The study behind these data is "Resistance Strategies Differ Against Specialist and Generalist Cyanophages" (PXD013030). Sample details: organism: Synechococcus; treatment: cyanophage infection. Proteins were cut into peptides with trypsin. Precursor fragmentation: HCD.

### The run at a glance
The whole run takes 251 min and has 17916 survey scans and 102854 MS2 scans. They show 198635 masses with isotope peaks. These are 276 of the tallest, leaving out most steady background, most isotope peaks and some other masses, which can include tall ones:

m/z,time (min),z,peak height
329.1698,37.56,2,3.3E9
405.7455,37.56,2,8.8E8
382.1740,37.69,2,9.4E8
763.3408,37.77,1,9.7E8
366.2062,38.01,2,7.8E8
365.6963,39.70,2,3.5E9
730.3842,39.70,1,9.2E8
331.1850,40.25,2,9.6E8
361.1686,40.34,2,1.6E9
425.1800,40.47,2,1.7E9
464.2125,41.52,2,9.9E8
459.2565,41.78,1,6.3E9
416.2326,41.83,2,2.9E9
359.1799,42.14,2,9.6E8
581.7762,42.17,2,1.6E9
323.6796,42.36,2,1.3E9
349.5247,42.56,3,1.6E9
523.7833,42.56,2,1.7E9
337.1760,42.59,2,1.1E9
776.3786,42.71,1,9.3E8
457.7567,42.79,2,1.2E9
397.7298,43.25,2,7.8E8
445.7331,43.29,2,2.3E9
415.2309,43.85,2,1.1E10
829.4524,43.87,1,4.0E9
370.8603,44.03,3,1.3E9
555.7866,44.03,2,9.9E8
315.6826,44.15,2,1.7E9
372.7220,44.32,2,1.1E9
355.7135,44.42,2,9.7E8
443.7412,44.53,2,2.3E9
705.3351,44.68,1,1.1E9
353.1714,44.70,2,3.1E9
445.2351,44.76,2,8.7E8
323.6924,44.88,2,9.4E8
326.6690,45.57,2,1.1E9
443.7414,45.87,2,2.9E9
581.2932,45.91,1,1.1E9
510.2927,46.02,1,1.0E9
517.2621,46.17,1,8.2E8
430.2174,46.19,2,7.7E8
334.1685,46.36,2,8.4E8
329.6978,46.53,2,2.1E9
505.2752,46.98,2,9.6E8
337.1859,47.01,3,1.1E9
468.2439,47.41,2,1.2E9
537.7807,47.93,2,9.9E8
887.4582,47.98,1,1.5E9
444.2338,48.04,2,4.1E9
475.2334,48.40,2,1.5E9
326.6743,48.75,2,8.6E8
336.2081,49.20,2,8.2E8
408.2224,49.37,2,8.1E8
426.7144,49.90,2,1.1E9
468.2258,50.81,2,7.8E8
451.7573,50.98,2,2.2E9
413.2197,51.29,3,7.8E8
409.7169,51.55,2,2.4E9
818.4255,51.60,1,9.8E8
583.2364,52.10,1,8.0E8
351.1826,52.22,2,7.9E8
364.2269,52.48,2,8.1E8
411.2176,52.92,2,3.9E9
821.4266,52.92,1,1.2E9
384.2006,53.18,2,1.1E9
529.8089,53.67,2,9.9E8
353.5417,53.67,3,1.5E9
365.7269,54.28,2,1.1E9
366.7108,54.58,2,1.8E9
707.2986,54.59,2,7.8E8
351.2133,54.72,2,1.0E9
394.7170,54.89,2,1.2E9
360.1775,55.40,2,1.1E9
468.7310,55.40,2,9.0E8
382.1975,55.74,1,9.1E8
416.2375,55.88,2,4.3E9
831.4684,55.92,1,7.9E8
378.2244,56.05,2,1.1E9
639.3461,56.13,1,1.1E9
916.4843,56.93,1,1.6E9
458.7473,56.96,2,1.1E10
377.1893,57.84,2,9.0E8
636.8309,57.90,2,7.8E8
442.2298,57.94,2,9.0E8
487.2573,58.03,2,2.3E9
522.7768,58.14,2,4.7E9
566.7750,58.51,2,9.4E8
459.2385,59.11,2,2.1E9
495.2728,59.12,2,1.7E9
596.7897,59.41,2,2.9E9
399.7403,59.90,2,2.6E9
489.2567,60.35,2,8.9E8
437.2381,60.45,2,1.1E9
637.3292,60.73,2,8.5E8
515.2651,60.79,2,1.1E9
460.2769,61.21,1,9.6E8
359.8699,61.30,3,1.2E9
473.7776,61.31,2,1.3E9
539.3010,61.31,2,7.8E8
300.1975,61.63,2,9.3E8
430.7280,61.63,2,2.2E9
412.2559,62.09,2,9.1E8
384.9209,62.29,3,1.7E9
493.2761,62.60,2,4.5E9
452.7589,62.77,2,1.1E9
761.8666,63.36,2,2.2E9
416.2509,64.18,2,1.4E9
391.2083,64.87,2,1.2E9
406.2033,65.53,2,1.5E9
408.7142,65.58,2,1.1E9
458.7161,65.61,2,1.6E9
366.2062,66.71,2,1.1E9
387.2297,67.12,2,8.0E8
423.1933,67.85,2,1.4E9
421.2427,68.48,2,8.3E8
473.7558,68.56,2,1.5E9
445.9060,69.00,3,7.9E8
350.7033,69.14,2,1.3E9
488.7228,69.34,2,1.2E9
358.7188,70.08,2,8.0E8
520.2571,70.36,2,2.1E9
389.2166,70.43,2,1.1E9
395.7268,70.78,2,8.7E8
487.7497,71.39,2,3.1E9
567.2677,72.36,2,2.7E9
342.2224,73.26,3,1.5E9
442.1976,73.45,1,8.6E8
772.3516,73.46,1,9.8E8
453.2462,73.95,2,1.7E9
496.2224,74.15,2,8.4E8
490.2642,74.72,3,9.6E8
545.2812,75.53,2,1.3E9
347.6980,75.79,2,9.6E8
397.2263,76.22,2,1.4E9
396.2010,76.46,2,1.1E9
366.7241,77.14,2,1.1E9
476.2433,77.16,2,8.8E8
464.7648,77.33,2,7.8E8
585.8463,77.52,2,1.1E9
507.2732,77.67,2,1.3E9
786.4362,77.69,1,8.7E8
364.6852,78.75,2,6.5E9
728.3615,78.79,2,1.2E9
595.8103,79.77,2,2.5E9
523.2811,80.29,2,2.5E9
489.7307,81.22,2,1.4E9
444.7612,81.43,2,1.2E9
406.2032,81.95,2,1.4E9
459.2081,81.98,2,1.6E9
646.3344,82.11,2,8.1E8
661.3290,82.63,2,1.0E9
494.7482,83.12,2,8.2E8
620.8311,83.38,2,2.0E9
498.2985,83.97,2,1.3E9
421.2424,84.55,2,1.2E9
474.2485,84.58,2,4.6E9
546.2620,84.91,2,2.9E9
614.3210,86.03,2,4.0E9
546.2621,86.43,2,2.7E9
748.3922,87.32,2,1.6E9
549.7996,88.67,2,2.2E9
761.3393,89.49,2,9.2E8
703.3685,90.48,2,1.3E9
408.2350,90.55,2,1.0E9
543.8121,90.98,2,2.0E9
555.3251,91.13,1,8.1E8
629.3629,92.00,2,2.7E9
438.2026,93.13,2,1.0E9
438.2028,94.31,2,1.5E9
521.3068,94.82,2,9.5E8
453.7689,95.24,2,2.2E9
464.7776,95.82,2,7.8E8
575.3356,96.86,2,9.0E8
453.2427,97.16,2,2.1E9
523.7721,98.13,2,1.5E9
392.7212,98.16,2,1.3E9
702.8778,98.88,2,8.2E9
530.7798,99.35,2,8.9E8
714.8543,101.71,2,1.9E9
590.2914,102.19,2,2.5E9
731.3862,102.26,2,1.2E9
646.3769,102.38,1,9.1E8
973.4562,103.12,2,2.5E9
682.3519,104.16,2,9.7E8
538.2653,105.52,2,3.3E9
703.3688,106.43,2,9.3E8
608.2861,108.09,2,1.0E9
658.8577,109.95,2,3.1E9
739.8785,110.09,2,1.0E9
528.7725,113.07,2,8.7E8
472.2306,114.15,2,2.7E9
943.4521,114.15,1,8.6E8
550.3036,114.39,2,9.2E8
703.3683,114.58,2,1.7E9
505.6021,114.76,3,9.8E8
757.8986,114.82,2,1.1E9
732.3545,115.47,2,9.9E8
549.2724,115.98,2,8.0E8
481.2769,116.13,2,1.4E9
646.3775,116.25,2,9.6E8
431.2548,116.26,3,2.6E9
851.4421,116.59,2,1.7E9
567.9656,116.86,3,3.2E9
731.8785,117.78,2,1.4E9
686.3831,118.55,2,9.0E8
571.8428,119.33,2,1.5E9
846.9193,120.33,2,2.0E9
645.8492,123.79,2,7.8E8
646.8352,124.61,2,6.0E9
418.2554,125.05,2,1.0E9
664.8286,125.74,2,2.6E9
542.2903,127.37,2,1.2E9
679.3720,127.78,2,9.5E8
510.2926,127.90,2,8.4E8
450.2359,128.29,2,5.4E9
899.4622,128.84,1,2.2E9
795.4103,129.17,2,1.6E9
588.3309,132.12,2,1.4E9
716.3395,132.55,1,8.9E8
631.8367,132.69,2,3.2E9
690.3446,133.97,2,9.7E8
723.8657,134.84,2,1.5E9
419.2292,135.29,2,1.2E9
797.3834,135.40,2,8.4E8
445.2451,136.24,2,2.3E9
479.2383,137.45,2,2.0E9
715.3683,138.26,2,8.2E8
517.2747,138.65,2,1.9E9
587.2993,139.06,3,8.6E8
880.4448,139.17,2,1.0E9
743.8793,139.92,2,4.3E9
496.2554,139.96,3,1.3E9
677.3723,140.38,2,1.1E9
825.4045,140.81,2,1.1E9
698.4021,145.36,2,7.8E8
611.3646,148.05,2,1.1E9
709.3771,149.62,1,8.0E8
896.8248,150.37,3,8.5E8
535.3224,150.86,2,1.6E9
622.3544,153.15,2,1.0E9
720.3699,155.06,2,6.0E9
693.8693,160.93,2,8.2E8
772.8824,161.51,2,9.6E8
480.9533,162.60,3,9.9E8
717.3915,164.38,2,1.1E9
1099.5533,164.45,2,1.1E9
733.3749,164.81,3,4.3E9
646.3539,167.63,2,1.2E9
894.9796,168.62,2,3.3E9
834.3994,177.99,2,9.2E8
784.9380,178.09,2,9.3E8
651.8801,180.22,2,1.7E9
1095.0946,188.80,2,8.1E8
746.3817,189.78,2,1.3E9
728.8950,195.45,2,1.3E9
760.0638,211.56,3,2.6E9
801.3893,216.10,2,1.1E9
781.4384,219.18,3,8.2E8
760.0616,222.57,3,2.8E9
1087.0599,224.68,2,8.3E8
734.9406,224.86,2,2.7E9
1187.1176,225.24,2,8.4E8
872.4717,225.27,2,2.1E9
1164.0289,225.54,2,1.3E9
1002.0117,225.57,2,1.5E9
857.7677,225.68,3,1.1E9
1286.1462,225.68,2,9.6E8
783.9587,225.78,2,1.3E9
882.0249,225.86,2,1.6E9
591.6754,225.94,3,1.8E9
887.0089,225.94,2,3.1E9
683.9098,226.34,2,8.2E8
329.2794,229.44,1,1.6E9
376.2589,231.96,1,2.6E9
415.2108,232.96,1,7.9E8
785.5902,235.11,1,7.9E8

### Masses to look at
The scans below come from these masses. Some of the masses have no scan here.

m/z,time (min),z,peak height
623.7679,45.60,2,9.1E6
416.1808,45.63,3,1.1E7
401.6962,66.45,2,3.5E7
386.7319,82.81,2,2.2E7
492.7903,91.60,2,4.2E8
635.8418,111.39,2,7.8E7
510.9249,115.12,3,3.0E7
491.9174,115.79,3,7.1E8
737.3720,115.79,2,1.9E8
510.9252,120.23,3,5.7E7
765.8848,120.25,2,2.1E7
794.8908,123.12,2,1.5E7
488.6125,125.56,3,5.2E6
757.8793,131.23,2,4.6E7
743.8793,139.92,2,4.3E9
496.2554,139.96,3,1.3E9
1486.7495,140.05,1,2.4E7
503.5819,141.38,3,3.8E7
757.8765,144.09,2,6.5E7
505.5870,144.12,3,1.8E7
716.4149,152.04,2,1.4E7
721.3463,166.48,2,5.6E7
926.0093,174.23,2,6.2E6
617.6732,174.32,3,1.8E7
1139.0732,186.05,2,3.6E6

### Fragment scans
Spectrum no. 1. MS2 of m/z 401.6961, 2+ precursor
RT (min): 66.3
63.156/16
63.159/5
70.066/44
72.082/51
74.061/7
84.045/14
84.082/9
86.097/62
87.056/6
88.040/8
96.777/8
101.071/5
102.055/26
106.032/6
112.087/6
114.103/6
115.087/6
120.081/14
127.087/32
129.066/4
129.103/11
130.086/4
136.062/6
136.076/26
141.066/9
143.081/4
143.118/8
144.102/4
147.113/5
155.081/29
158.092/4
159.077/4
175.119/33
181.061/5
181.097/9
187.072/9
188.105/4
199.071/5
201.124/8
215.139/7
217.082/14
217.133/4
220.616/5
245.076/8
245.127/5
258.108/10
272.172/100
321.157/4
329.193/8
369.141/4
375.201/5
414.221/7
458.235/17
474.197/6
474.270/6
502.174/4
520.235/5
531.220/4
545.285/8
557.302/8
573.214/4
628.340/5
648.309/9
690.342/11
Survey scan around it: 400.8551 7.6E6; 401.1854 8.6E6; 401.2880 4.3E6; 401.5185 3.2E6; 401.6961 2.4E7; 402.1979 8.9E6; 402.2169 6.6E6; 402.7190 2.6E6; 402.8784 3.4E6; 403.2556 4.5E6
Call: no reliable match

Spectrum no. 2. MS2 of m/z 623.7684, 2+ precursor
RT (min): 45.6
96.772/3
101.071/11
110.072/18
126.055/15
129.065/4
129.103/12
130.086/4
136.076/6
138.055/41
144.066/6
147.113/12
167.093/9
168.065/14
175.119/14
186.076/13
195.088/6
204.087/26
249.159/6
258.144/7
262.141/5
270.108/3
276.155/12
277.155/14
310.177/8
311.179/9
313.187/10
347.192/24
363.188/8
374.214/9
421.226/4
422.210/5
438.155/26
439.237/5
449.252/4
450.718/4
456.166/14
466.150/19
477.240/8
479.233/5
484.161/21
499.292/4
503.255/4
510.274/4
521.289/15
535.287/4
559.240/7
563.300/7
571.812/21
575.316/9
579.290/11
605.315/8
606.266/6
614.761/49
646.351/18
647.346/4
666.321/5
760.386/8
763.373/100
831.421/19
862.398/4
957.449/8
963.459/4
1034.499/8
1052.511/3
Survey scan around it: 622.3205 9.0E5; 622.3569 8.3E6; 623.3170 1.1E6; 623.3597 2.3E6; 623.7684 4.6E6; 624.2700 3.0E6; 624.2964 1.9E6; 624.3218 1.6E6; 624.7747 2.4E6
Call: EC[Carbamidomethyl]GHPYEAGAR
Chance of being right: 99%
Close rivals: n/a
Ions assigned: 110.072 is imm(H); 136.076 is imm(Y); 175.119 is y(1)+; 374.214 is y(4)+; 450.718 is y(8)++; 456.166 is a(4)+; 466.150 is b(4)-H2O+; 479.233 is y(9)++; 484.161 is b(4)+; 503.255 is y(5)+; 559.240 is y(10)++; 614.761 is prec-H2O++; 666.321 is y(6)+; 763.373 is y(7)+; 957.449 is y(9)+

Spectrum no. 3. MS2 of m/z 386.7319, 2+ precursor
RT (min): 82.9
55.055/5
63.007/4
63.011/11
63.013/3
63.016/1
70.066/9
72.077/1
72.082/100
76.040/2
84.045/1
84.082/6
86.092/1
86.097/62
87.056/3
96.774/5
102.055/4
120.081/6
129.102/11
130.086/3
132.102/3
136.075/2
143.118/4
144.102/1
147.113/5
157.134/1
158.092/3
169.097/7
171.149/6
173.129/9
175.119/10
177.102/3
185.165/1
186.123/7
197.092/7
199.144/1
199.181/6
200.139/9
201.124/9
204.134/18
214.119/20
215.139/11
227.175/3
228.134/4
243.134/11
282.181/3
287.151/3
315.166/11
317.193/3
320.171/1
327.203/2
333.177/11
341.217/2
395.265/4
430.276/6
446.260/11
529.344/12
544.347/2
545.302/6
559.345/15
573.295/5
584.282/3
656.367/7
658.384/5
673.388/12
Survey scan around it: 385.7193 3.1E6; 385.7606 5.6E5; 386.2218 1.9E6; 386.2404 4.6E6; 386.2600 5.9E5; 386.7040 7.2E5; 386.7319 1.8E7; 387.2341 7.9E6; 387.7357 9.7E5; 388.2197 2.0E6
Call: VNLIEGK
Chance of being right: 99%
Close rivals: n/a
Ions assigned: 72.082 is imm(V); 84.045 is imm(E-H2O); 84.082 is imm(K-NH3); 86.097 is imm(L/I); 87.056 is imm(N); 102.055 is imm(E); 129.102 is y(1)-H2O+; 130.086 is y(1)-NH3+; 147.113 is y(1)+; 186.123 is a(2)+; 197.092 is b(2)-NH3+; 199.181 is int(LI-CO); 200.139 is int(NL-CO); 204.134 is y(2)+; 214.119 is b(2)+; 215.139 is int(IE-CO); 227.175 is int(LI); 228.134 is int(NL); 243.134 is int(IE); 315.166 is y(3)-H2O+; 327.203 is b(3)+; 333.177 is y(3)+; 341.217 is int(NLI); 446.260 is y(4)+; 559.345 is y(5)+; 656.367 is y(6)-NH3+; 673.388 is y(6)+

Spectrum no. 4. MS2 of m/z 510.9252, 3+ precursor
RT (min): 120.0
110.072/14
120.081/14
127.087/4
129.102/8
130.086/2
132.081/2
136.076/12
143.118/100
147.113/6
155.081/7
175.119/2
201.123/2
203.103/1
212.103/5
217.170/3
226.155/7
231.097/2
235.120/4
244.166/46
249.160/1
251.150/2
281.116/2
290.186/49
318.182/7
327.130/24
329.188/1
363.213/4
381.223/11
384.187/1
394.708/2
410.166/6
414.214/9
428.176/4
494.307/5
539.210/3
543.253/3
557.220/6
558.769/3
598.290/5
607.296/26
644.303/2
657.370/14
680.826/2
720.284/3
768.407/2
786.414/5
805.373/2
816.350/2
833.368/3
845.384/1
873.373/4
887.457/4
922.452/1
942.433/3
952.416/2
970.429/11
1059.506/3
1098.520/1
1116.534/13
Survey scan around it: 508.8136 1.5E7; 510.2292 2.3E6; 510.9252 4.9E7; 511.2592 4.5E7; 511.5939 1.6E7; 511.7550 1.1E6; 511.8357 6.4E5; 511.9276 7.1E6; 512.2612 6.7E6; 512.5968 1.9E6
Call: [Carbamidomethyl]-IFPGGDTEYLHPK
Chance of being right: 85%
Close rivals: n/a
Ions assigned: 110.072 is imm(H); 120.081 is imm(F); 127.087 is int(PG-CO); 129.102 is y(1)-H2O+; 130.086 is y(1)-NH3+; 136.076 is imm(Y); 143.118 is a(1)+; 147.113 is y(1)+; 155.081 is int(PG); 203.103 is int(TE-CO); 212.103 is int(PGG); 226.155 is y(2)-H2O+; 231.097 is int(TE); 235.120 is int(HP); 244.166 is y(2)+; 251.150 is int(LH); 290.186 is a(2)+; 318.182 is b(2)+; 327.130 is int(PGGD); 329.188 is y(5)++; 363.213 is y(3)-H2O+; 381.223 is y(3)+; 414.214 is int(YLH); 428.176 is int(PGGDT); 494.307 is y(4)+; 543.253 is int(EYLH); 557.220 is int(PGGDTE); 558.769 is y(10)++; 598.290 is y(11)-H2O++; 607.296 is y(11)++; 644.303 is b(6)+; 657.370 is y(5)+; 680.826 is y(12)++; 768.407 is y(6)-H2O+; 786.414 is y(6)+; 887.457 is y(7)+; 1059.506 is y(9)+; 1098.520 is y(10)-H2O+; 1116.534 is y(10)+

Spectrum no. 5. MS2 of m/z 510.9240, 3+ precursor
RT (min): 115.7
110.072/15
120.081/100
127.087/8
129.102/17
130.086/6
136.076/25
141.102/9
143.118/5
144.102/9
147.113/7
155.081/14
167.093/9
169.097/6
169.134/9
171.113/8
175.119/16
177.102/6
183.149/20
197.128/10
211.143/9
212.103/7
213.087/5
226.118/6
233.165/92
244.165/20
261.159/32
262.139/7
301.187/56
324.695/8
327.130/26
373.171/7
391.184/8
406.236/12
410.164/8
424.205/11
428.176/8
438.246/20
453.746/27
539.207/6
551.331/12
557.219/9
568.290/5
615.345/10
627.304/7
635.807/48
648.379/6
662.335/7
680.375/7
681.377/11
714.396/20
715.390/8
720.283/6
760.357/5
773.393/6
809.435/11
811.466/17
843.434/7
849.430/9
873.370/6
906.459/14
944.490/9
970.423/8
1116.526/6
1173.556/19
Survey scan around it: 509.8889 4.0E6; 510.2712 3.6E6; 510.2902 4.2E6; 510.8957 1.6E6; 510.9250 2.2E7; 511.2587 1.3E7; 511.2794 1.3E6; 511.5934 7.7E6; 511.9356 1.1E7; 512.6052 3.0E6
Call: IFPGGDTEYLH[Carbamidomethyl]PK
Chance of being right: 70%
Close rivals: n/a
Ions assigned: 110.072 is imm(H); 120.081 is imm(F); 127.087 is int(PG-CO); 129.102 is y(1)-H2O+; 130.086 is y(1)-NH3+; 136.076 is imm(Y); 147.113 is y(1)+; 155.081 is int(PG); 212.103 is int(PGG); 233.165 is a(2)+; 244.165 is y(2)+; 261.159 is b(2)+; 327.130 is int(PGGD); 424.205 is y(11)+++; 428.176 is int(PGGDT); 438.246 is y(3)+; 551.331 is y(4)+; 557.219 is int(PGGDTE); 568.290 is int(YLH[Carbamidomethyl]P); 635.807 is y(11)++; 714.396 is y(5)+; 843.434 is y(6)+; 944.490 is y(7)+; 1116.526 is y(9)+; 1173.556 is y(10)+

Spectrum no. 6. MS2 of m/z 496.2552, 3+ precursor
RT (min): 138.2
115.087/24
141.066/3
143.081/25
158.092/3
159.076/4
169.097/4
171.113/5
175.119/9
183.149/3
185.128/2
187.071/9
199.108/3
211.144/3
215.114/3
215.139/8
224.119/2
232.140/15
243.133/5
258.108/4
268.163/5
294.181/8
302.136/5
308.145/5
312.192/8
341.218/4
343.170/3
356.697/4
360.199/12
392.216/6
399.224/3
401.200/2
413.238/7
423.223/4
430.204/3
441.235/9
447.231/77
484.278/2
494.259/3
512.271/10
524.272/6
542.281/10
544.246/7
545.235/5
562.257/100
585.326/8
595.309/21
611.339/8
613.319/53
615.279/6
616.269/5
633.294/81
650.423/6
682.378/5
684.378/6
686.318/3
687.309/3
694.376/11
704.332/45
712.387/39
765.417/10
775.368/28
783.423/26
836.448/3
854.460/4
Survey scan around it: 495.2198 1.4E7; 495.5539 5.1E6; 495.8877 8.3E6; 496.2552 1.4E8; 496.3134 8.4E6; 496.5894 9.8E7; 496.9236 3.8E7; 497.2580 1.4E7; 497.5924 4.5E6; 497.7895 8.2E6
Call: TPLTEAVAAADSQGR
Chance of being right: 99%
Close rivals: n/a
Ions assigned: 115.087 is int(AA-CO); 143.081 is int(AA); 158.092 is y(1)-NH3+; 159.076 is int(AD-CO); 171.113 is a(2)+; 175.119 is y(1)+; 183.149 is int(PL-CO); 187.071 is int(AD); 199.108 is b(2)+; 211.144 is int(PL); 215.114 is y(2)-NH3+; 215.139 is int(LT); 224.119 is y(4)++; 232.140 is y(2)+; 258.108 is int(AAD); 294.181 is b(3)-H2O+; 302.136 is int(TEA); 308.145 is y(6)-H2O++; 312.192 is b(3)+; 343.170 is y(3)-NH3+; 360.199 is y(3)+; 401.200 is int(TEAV); 413.238 is b(4)+; 430.204 is y(4)-NH3+; 441.235 is int(PLTE); 447.231 is y(4)+; 512.271 is int(PLTEA); 524.272 is b(5)-H2O+; 542.281 is b(5)+; 544.246 is y(5)-H2O+; 545.235 is y(5)-NH3+; 562.257 is y(5)+; 585.326 is a(6)+; 595.309 is b(6)-H2O+; 611.339 is int(PLTEAV); 613.319 is b(6)+; 615.279 is y(6)-H2O+; 616.269 is y(6)-NH3+; 633.294 is y(6)+; 686.318 is y(7)-H2O+; 687.309 is y(7)-NH3+; 694.376 is b(7)-H2O+; 704.332 is y(7)+; 712.387 is b(7)+; 765.417 is b(8)-H2O+; 775.368 is y(8)+; 783.423 is b(8)+; 836.448 is b(9)-H2O+; 854.460 is b(9)+

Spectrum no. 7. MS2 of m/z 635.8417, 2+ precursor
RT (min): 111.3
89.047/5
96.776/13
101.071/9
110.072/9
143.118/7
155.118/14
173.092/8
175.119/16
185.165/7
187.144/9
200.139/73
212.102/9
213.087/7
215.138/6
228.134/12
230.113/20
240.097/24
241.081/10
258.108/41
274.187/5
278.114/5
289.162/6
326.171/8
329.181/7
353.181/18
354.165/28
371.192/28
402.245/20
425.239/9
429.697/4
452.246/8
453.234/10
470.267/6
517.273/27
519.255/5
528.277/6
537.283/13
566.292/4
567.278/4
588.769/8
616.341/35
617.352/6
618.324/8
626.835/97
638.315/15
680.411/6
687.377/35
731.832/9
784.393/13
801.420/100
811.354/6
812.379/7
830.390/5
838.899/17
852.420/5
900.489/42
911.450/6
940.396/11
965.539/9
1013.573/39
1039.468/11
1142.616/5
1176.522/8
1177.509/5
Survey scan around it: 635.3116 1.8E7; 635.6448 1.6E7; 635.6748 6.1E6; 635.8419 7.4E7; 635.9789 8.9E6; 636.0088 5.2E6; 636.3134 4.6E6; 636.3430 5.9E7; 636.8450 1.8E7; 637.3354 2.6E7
Call: QELVNAVDQVR
Chance of being right: 99%
Close rivals: n/a
Ions assigned: 101.071 is a(1)+; 175.119 is y(1)+; 200.139 is int(QV-CO); 228.134 is int(QV); 230.113 is a(2)+; 240.097 is b(2)-H2O+; 241.081 is b(2)-NH3+; 258.108 is b(2)+; 274.187 is y(2)+; 353.181 is b(3)-H2O+; 354.165 is b(3)-NH3+; 371.192 is b(3)+; 402.245 is y(3)+; 452.246 is b(4)-H2O+; 453.234 is b(4)-NH3+; 517.273 is y(4)+; 566.292 is b(5)-H2O+; 567.278 is b(5)-NH3+; 616.341 is y(5)+; 626.835 is prec-H2O++; 638.315 is b(6)-NH3+; 687.377 is y(6)+; 784.393 is y(7)-NH3+; 801.420 is y(7)+; 900.489 is y(8)+; 1013.573 is y(9)+; 1142.616 is y(10)+

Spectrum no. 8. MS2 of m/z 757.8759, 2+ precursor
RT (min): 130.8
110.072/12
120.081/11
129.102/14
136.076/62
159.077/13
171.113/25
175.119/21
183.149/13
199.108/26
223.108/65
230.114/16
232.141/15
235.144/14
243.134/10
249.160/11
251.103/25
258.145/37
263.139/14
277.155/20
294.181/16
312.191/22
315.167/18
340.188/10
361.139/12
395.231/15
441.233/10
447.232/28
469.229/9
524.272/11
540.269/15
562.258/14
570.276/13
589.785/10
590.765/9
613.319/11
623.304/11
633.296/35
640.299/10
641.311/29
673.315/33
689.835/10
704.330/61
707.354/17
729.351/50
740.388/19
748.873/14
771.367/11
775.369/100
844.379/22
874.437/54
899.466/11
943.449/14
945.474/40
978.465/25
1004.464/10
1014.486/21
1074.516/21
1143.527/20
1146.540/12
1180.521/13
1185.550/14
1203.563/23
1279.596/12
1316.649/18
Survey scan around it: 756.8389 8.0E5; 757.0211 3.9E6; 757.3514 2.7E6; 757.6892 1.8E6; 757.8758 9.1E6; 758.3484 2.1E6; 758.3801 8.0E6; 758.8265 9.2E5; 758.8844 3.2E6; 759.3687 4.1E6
Relative to scan 6, the neutral mass is about 27.99 Da heavier. The peaks in common include scan 6's b(3)+, y(1)+, y(2)+, y(4)+, y(5)+, y(6)+, y(7)+ and y(8)+. Shifted by that mass: that scan's b(4)+ to 441.233, b(5)+ to 570.276, b(6)+ to 641.311, b(7)+ to 740.388.
Call: TPLT[Formyl]EAVAAADSQGR
Chance of being right: 90%
Close rivals: n/a
Ions assigned: 171.113 is a(2)+; 175.119 is y(1)+; 199.108 is b(2)+; 232.141 is y(2)+; 243.134 is int(LT[Formyl]); 294.181 is b(3)-H2O+; 312.191 is b(3)+; 340.188 is int(PLT[Formyl]); 441.233 is b(4)+; 447.232 is y(4)+; 469.229 is int(PLT[Formyl]E); 540.269 is int(PLT[Formyl]EA); 562.258 is y(5)+; 570.276 is b(5)+; 613.319 is a(6)+; 623.304 is b(6)-H2O+; 633.296 is y(6)+; 641.311 is b(6)+; 704.330 is y(7)+; 707.354 is y(14)++; 740.388 is b(7)+; 748.873 is prec-H2O++; 775.369 is y(8)+; 874.437 is y(9)+; 945.474 is y(10)+; 1074.516 is y(11)+; 1185.550 is y(12)-H2O+; 1203.563 is y(12)+; 1316.649 is y(13)+

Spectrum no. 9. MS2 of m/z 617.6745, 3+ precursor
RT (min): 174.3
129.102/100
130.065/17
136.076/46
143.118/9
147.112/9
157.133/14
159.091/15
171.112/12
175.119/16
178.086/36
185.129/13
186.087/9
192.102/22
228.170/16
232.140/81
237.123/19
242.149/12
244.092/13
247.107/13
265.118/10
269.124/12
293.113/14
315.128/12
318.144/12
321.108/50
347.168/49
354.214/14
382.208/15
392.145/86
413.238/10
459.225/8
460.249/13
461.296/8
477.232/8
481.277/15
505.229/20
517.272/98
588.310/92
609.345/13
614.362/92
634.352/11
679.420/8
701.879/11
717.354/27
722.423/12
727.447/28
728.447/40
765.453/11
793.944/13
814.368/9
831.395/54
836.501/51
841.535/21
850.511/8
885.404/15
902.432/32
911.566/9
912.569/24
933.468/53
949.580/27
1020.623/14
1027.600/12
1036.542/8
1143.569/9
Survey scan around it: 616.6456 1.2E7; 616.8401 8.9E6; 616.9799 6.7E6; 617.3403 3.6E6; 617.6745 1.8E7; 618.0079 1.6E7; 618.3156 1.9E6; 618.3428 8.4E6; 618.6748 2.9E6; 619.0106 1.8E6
Call: VKPGNIVGAIANES[Formyl]GLAGR
Chance of being right: 85%
Close rivals: n/a
Ions assigned: 175.119 is y(1)+; 228.170 is b(2)+; 232.140 is y(2)+; 242.149 is int(GAI); 269.124 is int(PGN); 315.128 is int(ANE); 382.208 is int(PGNI); 481.277 is int(PGNIV); 588.310 is y(6)+; 717.354 is y(7)+; 765.453 is b(8)+; 814.368 is y(8)-NH3+; 831.395 is y(8)+; 836.501 is b(9)+; 885.404 is y(9)-NH3+; 902.432 is y(9)+; 949.580 is b(10)+; 1020.623 is b(11)+; 1143.569 is y(12)+

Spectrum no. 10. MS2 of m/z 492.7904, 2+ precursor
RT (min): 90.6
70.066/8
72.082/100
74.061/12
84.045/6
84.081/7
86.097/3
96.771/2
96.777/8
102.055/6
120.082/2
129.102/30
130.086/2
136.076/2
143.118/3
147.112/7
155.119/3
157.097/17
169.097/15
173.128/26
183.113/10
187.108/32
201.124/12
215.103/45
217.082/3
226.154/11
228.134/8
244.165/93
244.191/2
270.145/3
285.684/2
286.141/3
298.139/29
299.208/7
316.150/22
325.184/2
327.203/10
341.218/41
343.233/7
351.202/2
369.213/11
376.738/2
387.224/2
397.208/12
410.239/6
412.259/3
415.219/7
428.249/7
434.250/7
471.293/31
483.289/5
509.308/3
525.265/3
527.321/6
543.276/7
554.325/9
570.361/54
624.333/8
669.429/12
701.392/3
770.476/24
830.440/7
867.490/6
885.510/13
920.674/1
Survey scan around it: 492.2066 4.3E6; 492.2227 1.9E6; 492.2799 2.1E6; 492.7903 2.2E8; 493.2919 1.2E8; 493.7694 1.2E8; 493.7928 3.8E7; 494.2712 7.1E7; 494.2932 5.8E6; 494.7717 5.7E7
Call: VDTVVGAVPK
Chance of being right: 99%
Close rivals: n/a
Ions assigned: 70.066 is imm(P); 72.082 is imm(V); 74.061 is imm(T); 84.081 is imm(K-NH3); 129.102 is y(1)-H2O+; 130.086 is y(1)-NH3+; 147.112 is y(1)+; 157.097 is int(VG); 173.128 is int(TV-CO); 183.113 is int(TV-H2O); 187.108 is a(2)+; 201.124 is int(TV); 215.103 is b(2)+; 217.082 is int(DT); 226.154 is y(2)-H2O+; 228.134 is int(VGA); 244.165 is y(2)+; 285.684 is y(6)++; 298.139 is b(3)-H2O+; 316.150 is b(3)+; 325.184 is int(GAVP); 327.203 is int(VVGA); 343.233 is y(3)+; 376.738 is y(8)-H2O++; 387.224 is a(4)+; 397.208 is b(4)-H2O+; 415.219 is b(4)+; 434.250 is y(9)-H2O++; 471.293 is y(5)+; 570.361 is y(6)+; 624.333 is b(7)-H2O+; 669.429 is y(7)+; 770.476 is y(8)+; 867.490 is y(9)-H2O+; 885.510 is y(9)+

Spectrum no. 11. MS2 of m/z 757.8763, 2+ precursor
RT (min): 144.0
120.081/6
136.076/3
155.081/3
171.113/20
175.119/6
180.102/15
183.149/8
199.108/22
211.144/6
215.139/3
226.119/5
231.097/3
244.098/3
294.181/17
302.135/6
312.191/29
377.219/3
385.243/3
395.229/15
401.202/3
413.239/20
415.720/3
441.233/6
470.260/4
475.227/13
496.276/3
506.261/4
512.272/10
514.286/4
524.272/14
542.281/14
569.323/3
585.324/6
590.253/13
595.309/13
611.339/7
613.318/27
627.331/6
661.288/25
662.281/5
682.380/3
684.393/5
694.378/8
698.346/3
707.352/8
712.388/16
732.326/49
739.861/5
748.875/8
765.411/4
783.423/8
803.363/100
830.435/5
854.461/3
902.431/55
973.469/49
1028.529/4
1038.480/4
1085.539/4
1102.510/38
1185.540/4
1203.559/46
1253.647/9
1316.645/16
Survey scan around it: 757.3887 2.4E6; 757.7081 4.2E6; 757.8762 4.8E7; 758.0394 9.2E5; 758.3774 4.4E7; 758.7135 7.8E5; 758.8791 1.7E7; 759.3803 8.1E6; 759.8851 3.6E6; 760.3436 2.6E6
Same precursor as scan 8, but 13 min later. A modification may sit on another residue here, which would move the fragments between the two sites. Shared peaks include scan 8's b(2)+, b(3)+, y(1)+, y(12)+, y(13)+ and y(14)++.
Call: TPLTEAVAAADS[Formyl]QGR
Chance of being right: 85%
Close rivals: n/a
Ions assigned: 171.113 is a(2)+; 175.119 is y(1)+; 183.149 is int(PL-CO); 199.108 is b(2)+; 211.144 is int(PL); 215.139 is int(LT); 231.097 is int(TE); 294.181 is b(3)-H2O+; 302.135 is int(TEA); 312.191 is b(3)+; 385.243 is a(4)+; 395.229 is b(4)-H2O+; 401.202 is int(TEAV); 413.239 is b(4)+; 441.233 is int(PLTE); 475.227 is y(4)+; 512.272 is int(PLTEA); 514.286 is a(5)+; 524.272 is b(5)-H2O+; 542.281 is b(5)+; 585.324 is a(6)+; 590.253 is y(5)+; 595.309 is b(6)-H2O+; 611.339 is int(PLTEAV); 613.318 is b(6)+; 661.288 is y(6)+; 684.393 is a(7)+; 694.378 is b(7)-H2O+; 698.346 is y(14)-H2O++; 707.352 is y(14)++; 712.388 is b(7)+; 732.326 is y(7)+; 748.875 is prec-H2O++; 765.411 is b(8)-H2O+; 783.423 is b(8)+; 803.363 is y(8)+; 854.461 is b(9)+; 902.431 is y(9)+; 973.469 is y(10)+; 1102.510 is y(11)+; 1185.540 is y(12)-H2O+; 1203.559 is y(12)+; 1316.645 is y(13)+

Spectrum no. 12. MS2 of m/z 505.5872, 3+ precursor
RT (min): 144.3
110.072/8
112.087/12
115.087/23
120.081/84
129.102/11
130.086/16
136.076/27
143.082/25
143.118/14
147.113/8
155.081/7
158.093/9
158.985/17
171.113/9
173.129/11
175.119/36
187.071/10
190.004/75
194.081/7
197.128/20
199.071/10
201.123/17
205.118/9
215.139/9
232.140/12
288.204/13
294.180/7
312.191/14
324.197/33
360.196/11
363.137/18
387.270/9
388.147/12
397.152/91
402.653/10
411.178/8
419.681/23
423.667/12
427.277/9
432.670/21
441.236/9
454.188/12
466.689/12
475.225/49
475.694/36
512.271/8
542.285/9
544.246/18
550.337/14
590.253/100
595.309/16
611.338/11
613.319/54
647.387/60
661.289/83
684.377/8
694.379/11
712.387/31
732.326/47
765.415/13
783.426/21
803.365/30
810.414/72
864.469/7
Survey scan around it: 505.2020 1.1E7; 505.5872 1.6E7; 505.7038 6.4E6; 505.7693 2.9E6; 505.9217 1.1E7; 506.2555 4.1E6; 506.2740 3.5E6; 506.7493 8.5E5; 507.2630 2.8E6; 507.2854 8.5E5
Same neutral mass as scan 11, at another charge and at about the same time. Recurring here: that scan's b(7)+, b(8)+, y(1)+, y(4)+, y(5)+, y(6)+, y(7)+ and y(8)+.
Call: TPLTEAVAAADS[Formyl]QGR
Chance of being right: 90%
Close rivals: n/a
Ions assigned: 112.087 is imm(R-NH3); 158.093 is y(1)-NH3+; 171.113 is a(2)+; 175.119 is y(1)+; 232.140 is y(2)+; 294.180 is b(3)-H2O+; 312.191 is b(3)+; 360.196 is y(3)+; 441.236 is int(PLTE); 475.225 is y(4)+; 512.271 is int(PLTEA); 542.285 is b(5)+; 590.253 is y(5)+; 595.309 is b(6)-H2O+; 611.338 is int(PLTEAV); 613.319 is b(6)+; 661.289 is y(6)+; 694.379 is b(7)-H2O+; 712.387 is b(7)+; 732.326 is y(7)+; 765.415 is b(8)-H2O+; 783.426 is b(8)+; 803.365 is y(8)+

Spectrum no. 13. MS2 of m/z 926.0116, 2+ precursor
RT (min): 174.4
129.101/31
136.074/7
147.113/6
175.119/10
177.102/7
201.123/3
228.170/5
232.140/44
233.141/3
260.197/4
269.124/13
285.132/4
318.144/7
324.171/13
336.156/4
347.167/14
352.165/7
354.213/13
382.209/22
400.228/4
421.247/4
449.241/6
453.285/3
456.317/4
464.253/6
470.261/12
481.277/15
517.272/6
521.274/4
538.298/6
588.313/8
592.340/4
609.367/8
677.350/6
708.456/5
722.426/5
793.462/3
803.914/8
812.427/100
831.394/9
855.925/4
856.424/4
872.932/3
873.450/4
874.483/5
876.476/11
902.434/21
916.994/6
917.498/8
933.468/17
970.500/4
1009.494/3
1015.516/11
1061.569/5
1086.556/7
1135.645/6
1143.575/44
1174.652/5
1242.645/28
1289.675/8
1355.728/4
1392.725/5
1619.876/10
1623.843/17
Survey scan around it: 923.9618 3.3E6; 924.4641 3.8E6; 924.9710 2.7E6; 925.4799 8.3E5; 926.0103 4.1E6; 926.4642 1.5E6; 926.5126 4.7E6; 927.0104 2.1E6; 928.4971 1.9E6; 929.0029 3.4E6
Same neutral mass as scan 9, at another charge and at about the same time. Shared peaks include scan 9's b(2)+, y(1)+, y(2)+, y(6)+, y(8)+, y(9)+ and y(12)+.
Call: VKPGNIVGAIANES[Formyl]GLAGR
Chance of being right: 85%
Close rivals: n/a
Ions assigned: 175.119 is y(1)+; 228.170 is b(2)+; 232.140 is y(2)+; 269.124 is int(PGN); 382.209 is int(PGNI); 481.277 is int(PGNIV); 538.298 is int(PGNIVG); 588.313 is y(6)+; 592.340 is b(6)-NH3+; 609.367 is b(6)+; 803.914 is y(17)-NH3++; 812.427 is y(17)++; 831.394 is y(8)+; 876.476 is y(18)++; 902.434 is y(9)+; 916.994 is prec-H2O++; 917.498 is prec-NH3++; 1015.516 is y(10)+; 1086.556 is y(11)+; 1143.575 is y(12)+; 1242.645 is y(13)+; 1355.728 is y(14)+; 1619.876 is b(17)+; 1623.843 is y(17)+

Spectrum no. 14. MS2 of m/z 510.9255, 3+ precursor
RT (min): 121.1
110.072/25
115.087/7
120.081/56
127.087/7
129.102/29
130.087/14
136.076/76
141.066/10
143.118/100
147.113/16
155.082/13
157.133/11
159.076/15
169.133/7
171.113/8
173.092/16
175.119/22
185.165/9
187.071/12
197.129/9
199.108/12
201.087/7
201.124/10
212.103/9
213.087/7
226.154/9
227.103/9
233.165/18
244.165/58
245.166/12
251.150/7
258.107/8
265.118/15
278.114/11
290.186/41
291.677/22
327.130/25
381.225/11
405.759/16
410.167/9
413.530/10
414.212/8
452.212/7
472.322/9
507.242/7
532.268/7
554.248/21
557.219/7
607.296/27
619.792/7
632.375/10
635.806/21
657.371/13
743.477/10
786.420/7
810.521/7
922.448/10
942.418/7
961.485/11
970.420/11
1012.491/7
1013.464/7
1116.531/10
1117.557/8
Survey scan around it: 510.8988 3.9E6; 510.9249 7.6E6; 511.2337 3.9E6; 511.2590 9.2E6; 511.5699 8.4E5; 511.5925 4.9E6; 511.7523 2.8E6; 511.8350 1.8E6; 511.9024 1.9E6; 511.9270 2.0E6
Same precursor as scan 4. Recurring here: that scan's y(1)+, y(2)+, y(3)+, y(5)+, y(6)+, y(10)+ and y(11)++.
Call: [Carbamidomethyl]-IFPGGDTEYLHPK
Chance of being right: 75%
Close rivals: n/a
Ions assigned: 110.072 is imm(H); 120.081 is imm(F); 127.087 is int(PG-CO); 129.102 is y(1)-H2O+; 130.087 is y(1)-NH3+; 136.076 is imm(Y); 143.118 is a(1)+; 147.113 is y(1)+; 155.082 is int(PG); 171.113 is b(1)+; 212.103 is int(PGG); 226.154 is y(2)-H2O+; 244.165 is y(2)+; 251.150 is int(LH); 290.186 is a(2)+; 327.130 is int(PGGD); 381.225 is y(3)+; 414.212 is int(YLH); 507.242 is int(TEYL); 557.219 is int(PGGDTE); 607.296 is y(11)++; 657.371 is y(5)+; 786.420 is y(6)+; 1116.531 is y(10)+

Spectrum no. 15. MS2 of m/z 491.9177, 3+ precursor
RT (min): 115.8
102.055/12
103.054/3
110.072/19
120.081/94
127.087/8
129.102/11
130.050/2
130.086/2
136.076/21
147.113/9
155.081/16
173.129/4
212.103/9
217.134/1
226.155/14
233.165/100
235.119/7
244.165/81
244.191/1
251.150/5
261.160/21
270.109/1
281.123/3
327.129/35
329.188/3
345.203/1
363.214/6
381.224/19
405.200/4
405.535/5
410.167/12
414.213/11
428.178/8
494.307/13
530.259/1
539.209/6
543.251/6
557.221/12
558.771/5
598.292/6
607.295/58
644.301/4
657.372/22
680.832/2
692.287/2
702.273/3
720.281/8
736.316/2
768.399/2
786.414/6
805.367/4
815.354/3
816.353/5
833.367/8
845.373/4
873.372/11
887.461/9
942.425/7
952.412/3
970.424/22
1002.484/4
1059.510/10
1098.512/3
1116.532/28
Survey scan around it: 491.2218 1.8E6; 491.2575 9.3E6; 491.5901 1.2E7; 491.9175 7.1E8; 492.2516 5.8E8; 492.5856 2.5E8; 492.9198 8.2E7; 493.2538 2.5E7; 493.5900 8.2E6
Compared with scan 4, the neutral mass is about 57.02 Da lighter. Shared peaks include scan 4's y(5)++, y(6)+, y(7)+, y(9)+, y(10)+, y(10)++, y(11)++ and y(12)++. Shifted by that mass: that scan's b(2)+ to 261.160.
Call: IFPGGDTEYLHPK
Chance of being right: 99%
Close rivals: n/a
Ions assigned: 102.055 is imm(E); 110.072 is imm(H); 120.081 is imm(F); 127.087 is int(PG-CO); 129.102 is y(1)-H2O+; 130.086 is y(1)-NH3+; 136.076 is imm(Y); 147.113 is y(1)+; 155.081 is int(PG); 212.103 is int(PGG); 226.155 is y(2)-H2O+; 233.165 is a(2)+; 235.119 is int(HP); 244.165 is y(2)+; 251.150 is int(LH); 261.160 is b(2)+; 327.129 is int(PGGD); 329.188 is y(5)++; 363.214 is y(3)-H2O+; 381.224 is y(3)+; 405.200 is y(11)+++; 405.535 is y(11)+++ 13C; 414.213 is int(YLH); 428.178 is int(PGGDT); 494.307 is y(4)+; 530.259 is y(9)++; 557.221 is int(PGGDTE); 558.771 is y(10)++; 598.292 is y(11)-H2O++; 607.295 is y(11)++; 657.372 is y(5)+; 680.832 is y(12)++; 768.399 is y(6)-H2O+; 786.414 is y(6)+; 887.461 is y(7)+; 1002.484 is y(8)+; 1059.510 is y(9)+; 1098.512 is y(10)-H2O+; 1116.532 is y(10)+

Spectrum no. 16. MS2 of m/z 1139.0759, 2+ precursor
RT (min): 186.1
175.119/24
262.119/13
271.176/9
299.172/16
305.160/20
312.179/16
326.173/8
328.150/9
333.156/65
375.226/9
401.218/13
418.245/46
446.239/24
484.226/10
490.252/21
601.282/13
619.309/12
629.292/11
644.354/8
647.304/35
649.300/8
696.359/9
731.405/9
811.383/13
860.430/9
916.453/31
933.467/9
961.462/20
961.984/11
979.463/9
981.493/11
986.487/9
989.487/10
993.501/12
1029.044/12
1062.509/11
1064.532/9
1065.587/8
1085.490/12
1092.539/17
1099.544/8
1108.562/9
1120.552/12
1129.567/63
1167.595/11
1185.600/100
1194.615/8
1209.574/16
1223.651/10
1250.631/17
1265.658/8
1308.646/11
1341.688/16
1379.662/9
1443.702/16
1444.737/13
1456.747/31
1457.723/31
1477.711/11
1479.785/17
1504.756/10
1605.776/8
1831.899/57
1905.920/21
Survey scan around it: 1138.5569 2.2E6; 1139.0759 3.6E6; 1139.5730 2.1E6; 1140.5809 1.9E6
Call: no confident match

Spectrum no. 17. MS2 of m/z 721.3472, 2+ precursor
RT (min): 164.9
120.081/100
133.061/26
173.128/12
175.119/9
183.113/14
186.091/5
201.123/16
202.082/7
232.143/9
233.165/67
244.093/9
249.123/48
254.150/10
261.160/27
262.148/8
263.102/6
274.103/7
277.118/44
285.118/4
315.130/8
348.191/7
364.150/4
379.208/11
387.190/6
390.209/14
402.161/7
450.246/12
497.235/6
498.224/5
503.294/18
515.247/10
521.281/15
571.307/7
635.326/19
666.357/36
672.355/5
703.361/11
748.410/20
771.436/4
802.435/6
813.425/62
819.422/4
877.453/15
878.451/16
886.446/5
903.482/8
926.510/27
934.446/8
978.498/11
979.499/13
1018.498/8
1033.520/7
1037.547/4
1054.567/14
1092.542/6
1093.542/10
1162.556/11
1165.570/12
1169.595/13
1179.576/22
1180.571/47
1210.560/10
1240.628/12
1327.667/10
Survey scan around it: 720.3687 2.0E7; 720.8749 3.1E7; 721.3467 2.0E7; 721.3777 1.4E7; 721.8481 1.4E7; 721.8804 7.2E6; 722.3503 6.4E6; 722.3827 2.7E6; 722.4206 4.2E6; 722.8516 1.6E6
Call: unassigned

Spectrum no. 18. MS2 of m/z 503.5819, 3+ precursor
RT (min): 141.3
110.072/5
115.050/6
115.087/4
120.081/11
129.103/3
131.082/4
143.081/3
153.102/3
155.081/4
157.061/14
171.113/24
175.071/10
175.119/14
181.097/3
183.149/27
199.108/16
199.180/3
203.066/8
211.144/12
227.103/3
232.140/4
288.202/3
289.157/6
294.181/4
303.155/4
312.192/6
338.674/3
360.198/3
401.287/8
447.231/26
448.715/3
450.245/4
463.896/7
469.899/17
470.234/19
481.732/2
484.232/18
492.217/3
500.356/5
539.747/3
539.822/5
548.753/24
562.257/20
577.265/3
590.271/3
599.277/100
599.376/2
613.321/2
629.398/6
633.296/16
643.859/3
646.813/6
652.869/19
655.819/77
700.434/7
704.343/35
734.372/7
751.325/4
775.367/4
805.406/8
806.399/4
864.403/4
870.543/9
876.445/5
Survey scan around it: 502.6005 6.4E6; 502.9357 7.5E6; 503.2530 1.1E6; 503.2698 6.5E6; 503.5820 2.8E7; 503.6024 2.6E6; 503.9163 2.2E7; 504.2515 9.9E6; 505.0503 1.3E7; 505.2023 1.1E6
Call: no reliable match

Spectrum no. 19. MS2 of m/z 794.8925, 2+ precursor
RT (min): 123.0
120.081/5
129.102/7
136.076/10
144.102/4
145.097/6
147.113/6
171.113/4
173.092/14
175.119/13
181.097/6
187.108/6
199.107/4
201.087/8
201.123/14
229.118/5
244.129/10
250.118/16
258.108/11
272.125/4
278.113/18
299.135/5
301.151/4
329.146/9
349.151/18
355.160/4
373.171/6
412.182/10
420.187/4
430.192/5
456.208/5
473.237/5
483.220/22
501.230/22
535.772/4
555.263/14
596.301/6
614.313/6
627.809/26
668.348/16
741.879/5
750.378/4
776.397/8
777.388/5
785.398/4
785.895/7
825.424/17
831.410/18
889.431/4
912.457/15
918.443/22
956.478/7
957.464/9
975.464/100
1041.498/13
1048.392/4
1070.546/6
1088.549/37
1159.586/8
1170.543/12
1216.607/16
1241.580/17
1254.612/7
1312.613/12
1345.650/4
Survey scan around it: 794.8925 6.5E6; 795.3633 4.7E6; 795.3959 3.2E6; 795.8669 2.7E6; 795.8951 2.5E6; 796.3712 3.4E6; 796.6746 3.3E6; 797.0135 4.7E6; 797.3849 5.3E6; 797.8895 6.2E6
Call: TAAEGAVGS[Formyl]YIHTGAR
Chance of being right: 20%
Close rivals: TAAEGAVGSYIHT[Formyl]GAR (15%)
The fragments leave the site open.
Ions assigned (first sequence): 136.076 is imm(Y); 145.097 is a(2)+; 173.092 is b(2)+; 175.119 is y(1)+; 244.129 is b(3)+; 258.108 is int(AEG); 272.125 is int(AAE); 329.146 is int(AAEG); 355.160 is b(4)-H2O+; 373.171 is b(4)+; 412.182 is b(5)-H2O+; 430.192 is b(5)+; 473.237 is a(6)+; 483.220 is b(6)-H2O+; 501.230 is b(6)+; 535.772 is y(10)-H2O++; 1070.546 is y(10)-H2O+; 1088.549 is y(10)+; 1159.586 is y(11)+; 1216.607 is y(12)+; 1345.650 is y(13)+

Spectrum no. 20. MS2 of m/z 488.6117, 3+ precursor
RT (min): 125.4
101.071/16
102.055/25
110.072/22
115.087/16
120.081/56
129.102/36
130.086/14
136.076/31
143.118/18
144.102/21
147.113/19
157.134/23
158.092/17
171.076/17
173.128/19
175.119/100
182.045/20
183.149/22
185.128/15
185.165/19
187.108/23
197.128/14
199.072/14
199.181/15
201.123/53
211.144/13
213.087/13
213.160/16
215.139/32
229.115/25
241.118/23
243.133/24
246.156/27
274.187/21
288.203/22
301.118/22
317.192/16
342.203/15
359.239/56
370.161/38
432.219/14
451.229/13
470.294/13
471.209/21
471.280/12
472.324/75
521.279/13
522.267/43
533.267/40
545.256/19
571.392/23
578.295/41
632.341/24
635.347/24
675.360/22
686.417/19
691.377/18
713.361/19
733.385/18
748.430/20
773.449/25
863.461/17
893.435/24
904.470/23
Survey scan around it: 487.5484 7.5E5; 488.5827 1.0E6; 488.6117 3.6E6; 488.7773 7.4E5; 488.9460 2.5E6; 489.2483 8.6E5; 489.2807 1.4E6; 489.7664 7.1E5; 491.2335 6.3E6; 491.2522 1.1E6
Call: K[Methyl]YGSAGISDVLIAR
Chance of being right: 70%
Close rivals: n/a
Ions assigned: 136.076 is imm(Y); 158.092 is y(1)-NH3+; 175.119 is y(1)+; 246.156 is y(2)+; 359.239 is y(3)+; 432.219 is b(4)-H2O+; 472.324 is y(4)+; 571.392 is y(5)+; 578.295 is b(6)+; 686.417 is y(6)+; 691.377 is b(7)+; 773.449 is y(7)+; 893.435 is b(9)+

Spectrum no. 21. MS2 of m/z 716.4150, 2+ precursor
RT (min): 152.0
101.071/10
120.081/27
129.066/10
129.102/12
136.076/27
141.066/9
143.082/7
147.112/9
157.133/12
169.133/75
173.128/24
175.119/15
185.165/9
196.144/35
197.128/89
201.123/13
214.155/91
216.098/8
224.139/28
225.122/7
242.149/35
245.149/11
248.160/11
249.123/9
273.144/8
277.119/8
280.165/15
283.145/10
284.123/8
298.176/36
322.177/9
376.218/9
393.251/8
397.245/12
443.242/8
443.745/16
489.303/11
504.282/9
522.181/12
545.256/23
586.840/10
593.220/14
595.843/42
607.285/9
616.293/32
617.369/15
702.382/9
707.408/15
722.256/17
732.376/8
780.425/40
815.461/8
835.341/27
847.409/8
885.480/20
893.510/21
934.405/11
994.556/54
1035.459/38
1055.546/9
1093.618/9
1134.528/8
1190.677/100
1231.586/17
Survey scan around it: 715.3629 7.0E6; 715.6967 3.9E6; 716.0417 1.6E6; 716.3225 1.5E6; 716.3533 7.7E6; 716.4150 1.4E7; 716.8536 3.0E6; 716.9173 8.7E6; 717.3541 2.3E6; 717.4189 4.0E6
Call: QLPVTLYQIQTK
Chance of being right: 99%
Close rivals: n/a
Ions assigned: 101.071 is a(1)+; 129.102 is y(1)-H2O+; 136.076 is imm(Y); 147.112 is y(1)+; 169.133 is int(PV-CO); 173.128 is int(VT-CO); 197.128 is int(PV); 201.123 is int(VT); 214.155 is a(2)+; 224.139 is b(2)-H2O+; 225.122 is b(2)-NH3+; 242.149 is b(2)+; 248.160 is y(2)+; 280.165 is int(PVT-H2O); 298.176 is int(PVT); 322.177 is b(3)-NH3+; 376.218 is y(3)+; 489.303 is y(4)+; 586.840 is y(10)-H2O++; 595.843 is y(10)++; 702.382 is int(PVTLYQ); 707.408 is prec-H2O++; 780.425 is y(6)+; 815.461 is b(7)+; 893.510 is y(7)+; 994.556 is y(8)+; 1093.618 is y(9)+; 1190.677 is y(10)+

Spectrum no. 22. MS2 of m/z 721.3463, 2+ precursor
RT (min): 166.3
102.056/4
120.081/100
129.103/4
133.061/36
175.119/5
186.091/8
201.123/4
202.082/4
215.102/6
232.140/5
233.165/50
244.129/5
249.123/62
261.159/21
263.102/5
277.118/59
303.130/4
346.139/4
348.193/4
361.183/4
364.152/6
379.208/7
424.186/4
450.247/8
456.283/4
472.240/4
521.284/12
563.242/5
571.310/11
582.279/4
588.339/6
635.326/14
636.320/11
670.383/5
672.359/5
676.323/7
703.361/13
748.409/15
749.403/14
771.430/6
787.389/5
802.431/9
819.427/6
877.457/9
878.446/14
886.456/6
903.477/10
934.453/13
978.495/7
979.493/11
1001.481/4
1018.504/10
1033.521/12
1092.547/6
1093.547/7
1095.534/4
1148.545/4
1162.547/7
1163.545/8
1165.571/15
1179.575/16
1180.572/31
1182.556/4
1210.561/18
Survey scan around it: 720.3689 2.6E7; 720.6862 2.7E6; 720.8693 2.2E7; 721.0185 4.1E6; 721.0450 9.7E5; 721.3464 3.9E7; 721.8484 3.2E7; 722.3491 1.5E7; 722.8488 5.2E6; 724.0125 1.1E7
Call: no peptide assigned

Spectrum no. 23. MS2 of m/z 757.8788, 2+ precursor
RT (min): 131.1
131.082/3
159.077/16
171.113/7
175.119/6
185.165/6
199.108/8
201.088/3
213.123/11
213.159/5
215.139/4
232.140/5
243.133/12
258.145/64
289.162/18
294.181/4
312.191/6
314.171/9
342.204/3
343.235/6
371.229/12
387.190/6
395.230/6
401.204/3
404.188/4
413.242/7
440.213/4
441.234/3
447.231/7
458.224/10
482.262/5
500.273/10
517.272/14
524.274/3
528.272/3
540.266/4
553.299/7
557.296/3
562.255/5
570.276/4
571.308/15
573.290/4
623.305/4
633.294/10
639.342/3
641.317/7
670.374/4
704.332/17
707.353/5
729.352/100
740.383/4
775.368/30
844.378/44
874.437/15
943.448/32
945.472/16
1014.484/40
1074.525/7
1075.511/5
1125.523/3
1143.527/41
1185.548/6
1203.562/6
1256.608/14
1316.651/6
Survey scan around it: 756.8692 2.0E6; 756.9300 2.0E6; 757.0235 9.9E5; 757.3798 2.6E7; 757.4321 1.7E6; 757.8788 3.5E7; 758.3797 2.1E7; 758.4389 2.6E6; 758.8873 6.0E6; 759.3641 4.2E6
The same neutral mass as scan 12, at another charge, but 13 min earlier. A modification may sit on another residue here, which would move the fragments between the two sites. Recurring here: that scan's b(3)+, y(1)+ and y(2)+.
Call: TPLT[Formyl]EAVAAADSQGR
Chance of being right: 90%
Close rivals: n/a
Ions assigned: 171.113 is a(2)+; 175.119 is y(1)+; 199.108 is b(2)+; 232.140 is y(2)+; 294.181 is b(3)-H2O+; 312.191 is b(3)+; 413.242 is a(4)+; 441.234 is b(4)+; 447.231 is y(4)+; 540.266 is int(PLT[Formyl]EA); 562.255 is y(5)+; 570.276 is b(5)+; 623.305 is b(6)-H2O+; 633.294 is y(6)+; 641.317 is b(6)+; 704.332 is y(7)+; 707.353 is y(14)++; 740.383 is b(7)+; 775.368 is y(8)+; 874.437 is y(9)+; 945.472 is y(10)+; 1074.525 is y(11)+; 1185.548 is y(12)-H2O+; 1203.562 is y(12)+; 1316.651 is y(13)+

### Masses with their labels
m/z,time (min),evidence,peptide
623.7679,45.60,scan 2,EC[Carbamidomethyl]GHPYEAGAR
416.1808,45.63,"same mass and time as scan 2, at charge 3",EC[Carbamidomethyl]GHPYEAGAR
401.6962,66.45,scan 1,not assigned
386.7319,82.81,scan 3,VNLIEGK
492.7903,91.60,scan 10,VDTVVGAVPK
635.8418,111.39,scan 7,QELVNAVDQVR
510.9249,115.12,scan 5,IFPGGDTEYLH[Carbamidomethyl]PK (uncertain)
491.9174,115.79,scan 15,IFPGGDTEYLHPK
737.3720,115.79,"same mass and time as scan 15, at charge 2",IFPGGDTEYLHPK
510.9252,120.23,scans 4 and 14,[Carbamidomethyl]-IFPGGDTEYLHPK
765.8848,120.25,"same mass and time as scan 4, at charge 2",[Carbamidomethyl]-IFPGGDTEYLHPK
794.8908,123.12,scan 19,TAAEGAVGS[Formyl]YIHTGAR (only a guess)
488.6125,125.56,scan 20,K[Methyl]YGSAGISDVLIAR (uncertain)
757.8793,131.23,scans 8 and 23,TPLT[Formyl]EAVAAADSQGR
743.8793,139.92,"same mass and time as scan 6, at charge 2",TPLTEAVAAADSQGR
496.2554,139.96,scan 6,TPLTEAVAAADSQGR
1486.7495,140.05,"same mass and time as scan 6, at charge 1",TPLTEAVAAADSQGR
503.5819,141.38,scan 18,not assigned
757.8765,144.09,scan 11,TPLTEAVAAADS[Formyl]QGR
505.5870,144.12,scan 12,TPLTEAVAAADS[Formyl]QGR
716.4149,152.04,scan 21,QLPVTLYQIQTK
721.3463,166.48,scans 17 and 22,not assigned
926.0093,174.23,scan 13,VKPGNIVGAIANES[Formyl]GLAGR
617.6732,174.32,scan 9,VKPGNIVGAIANES[Formyl]GLAGR
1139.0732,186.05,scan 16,not assigned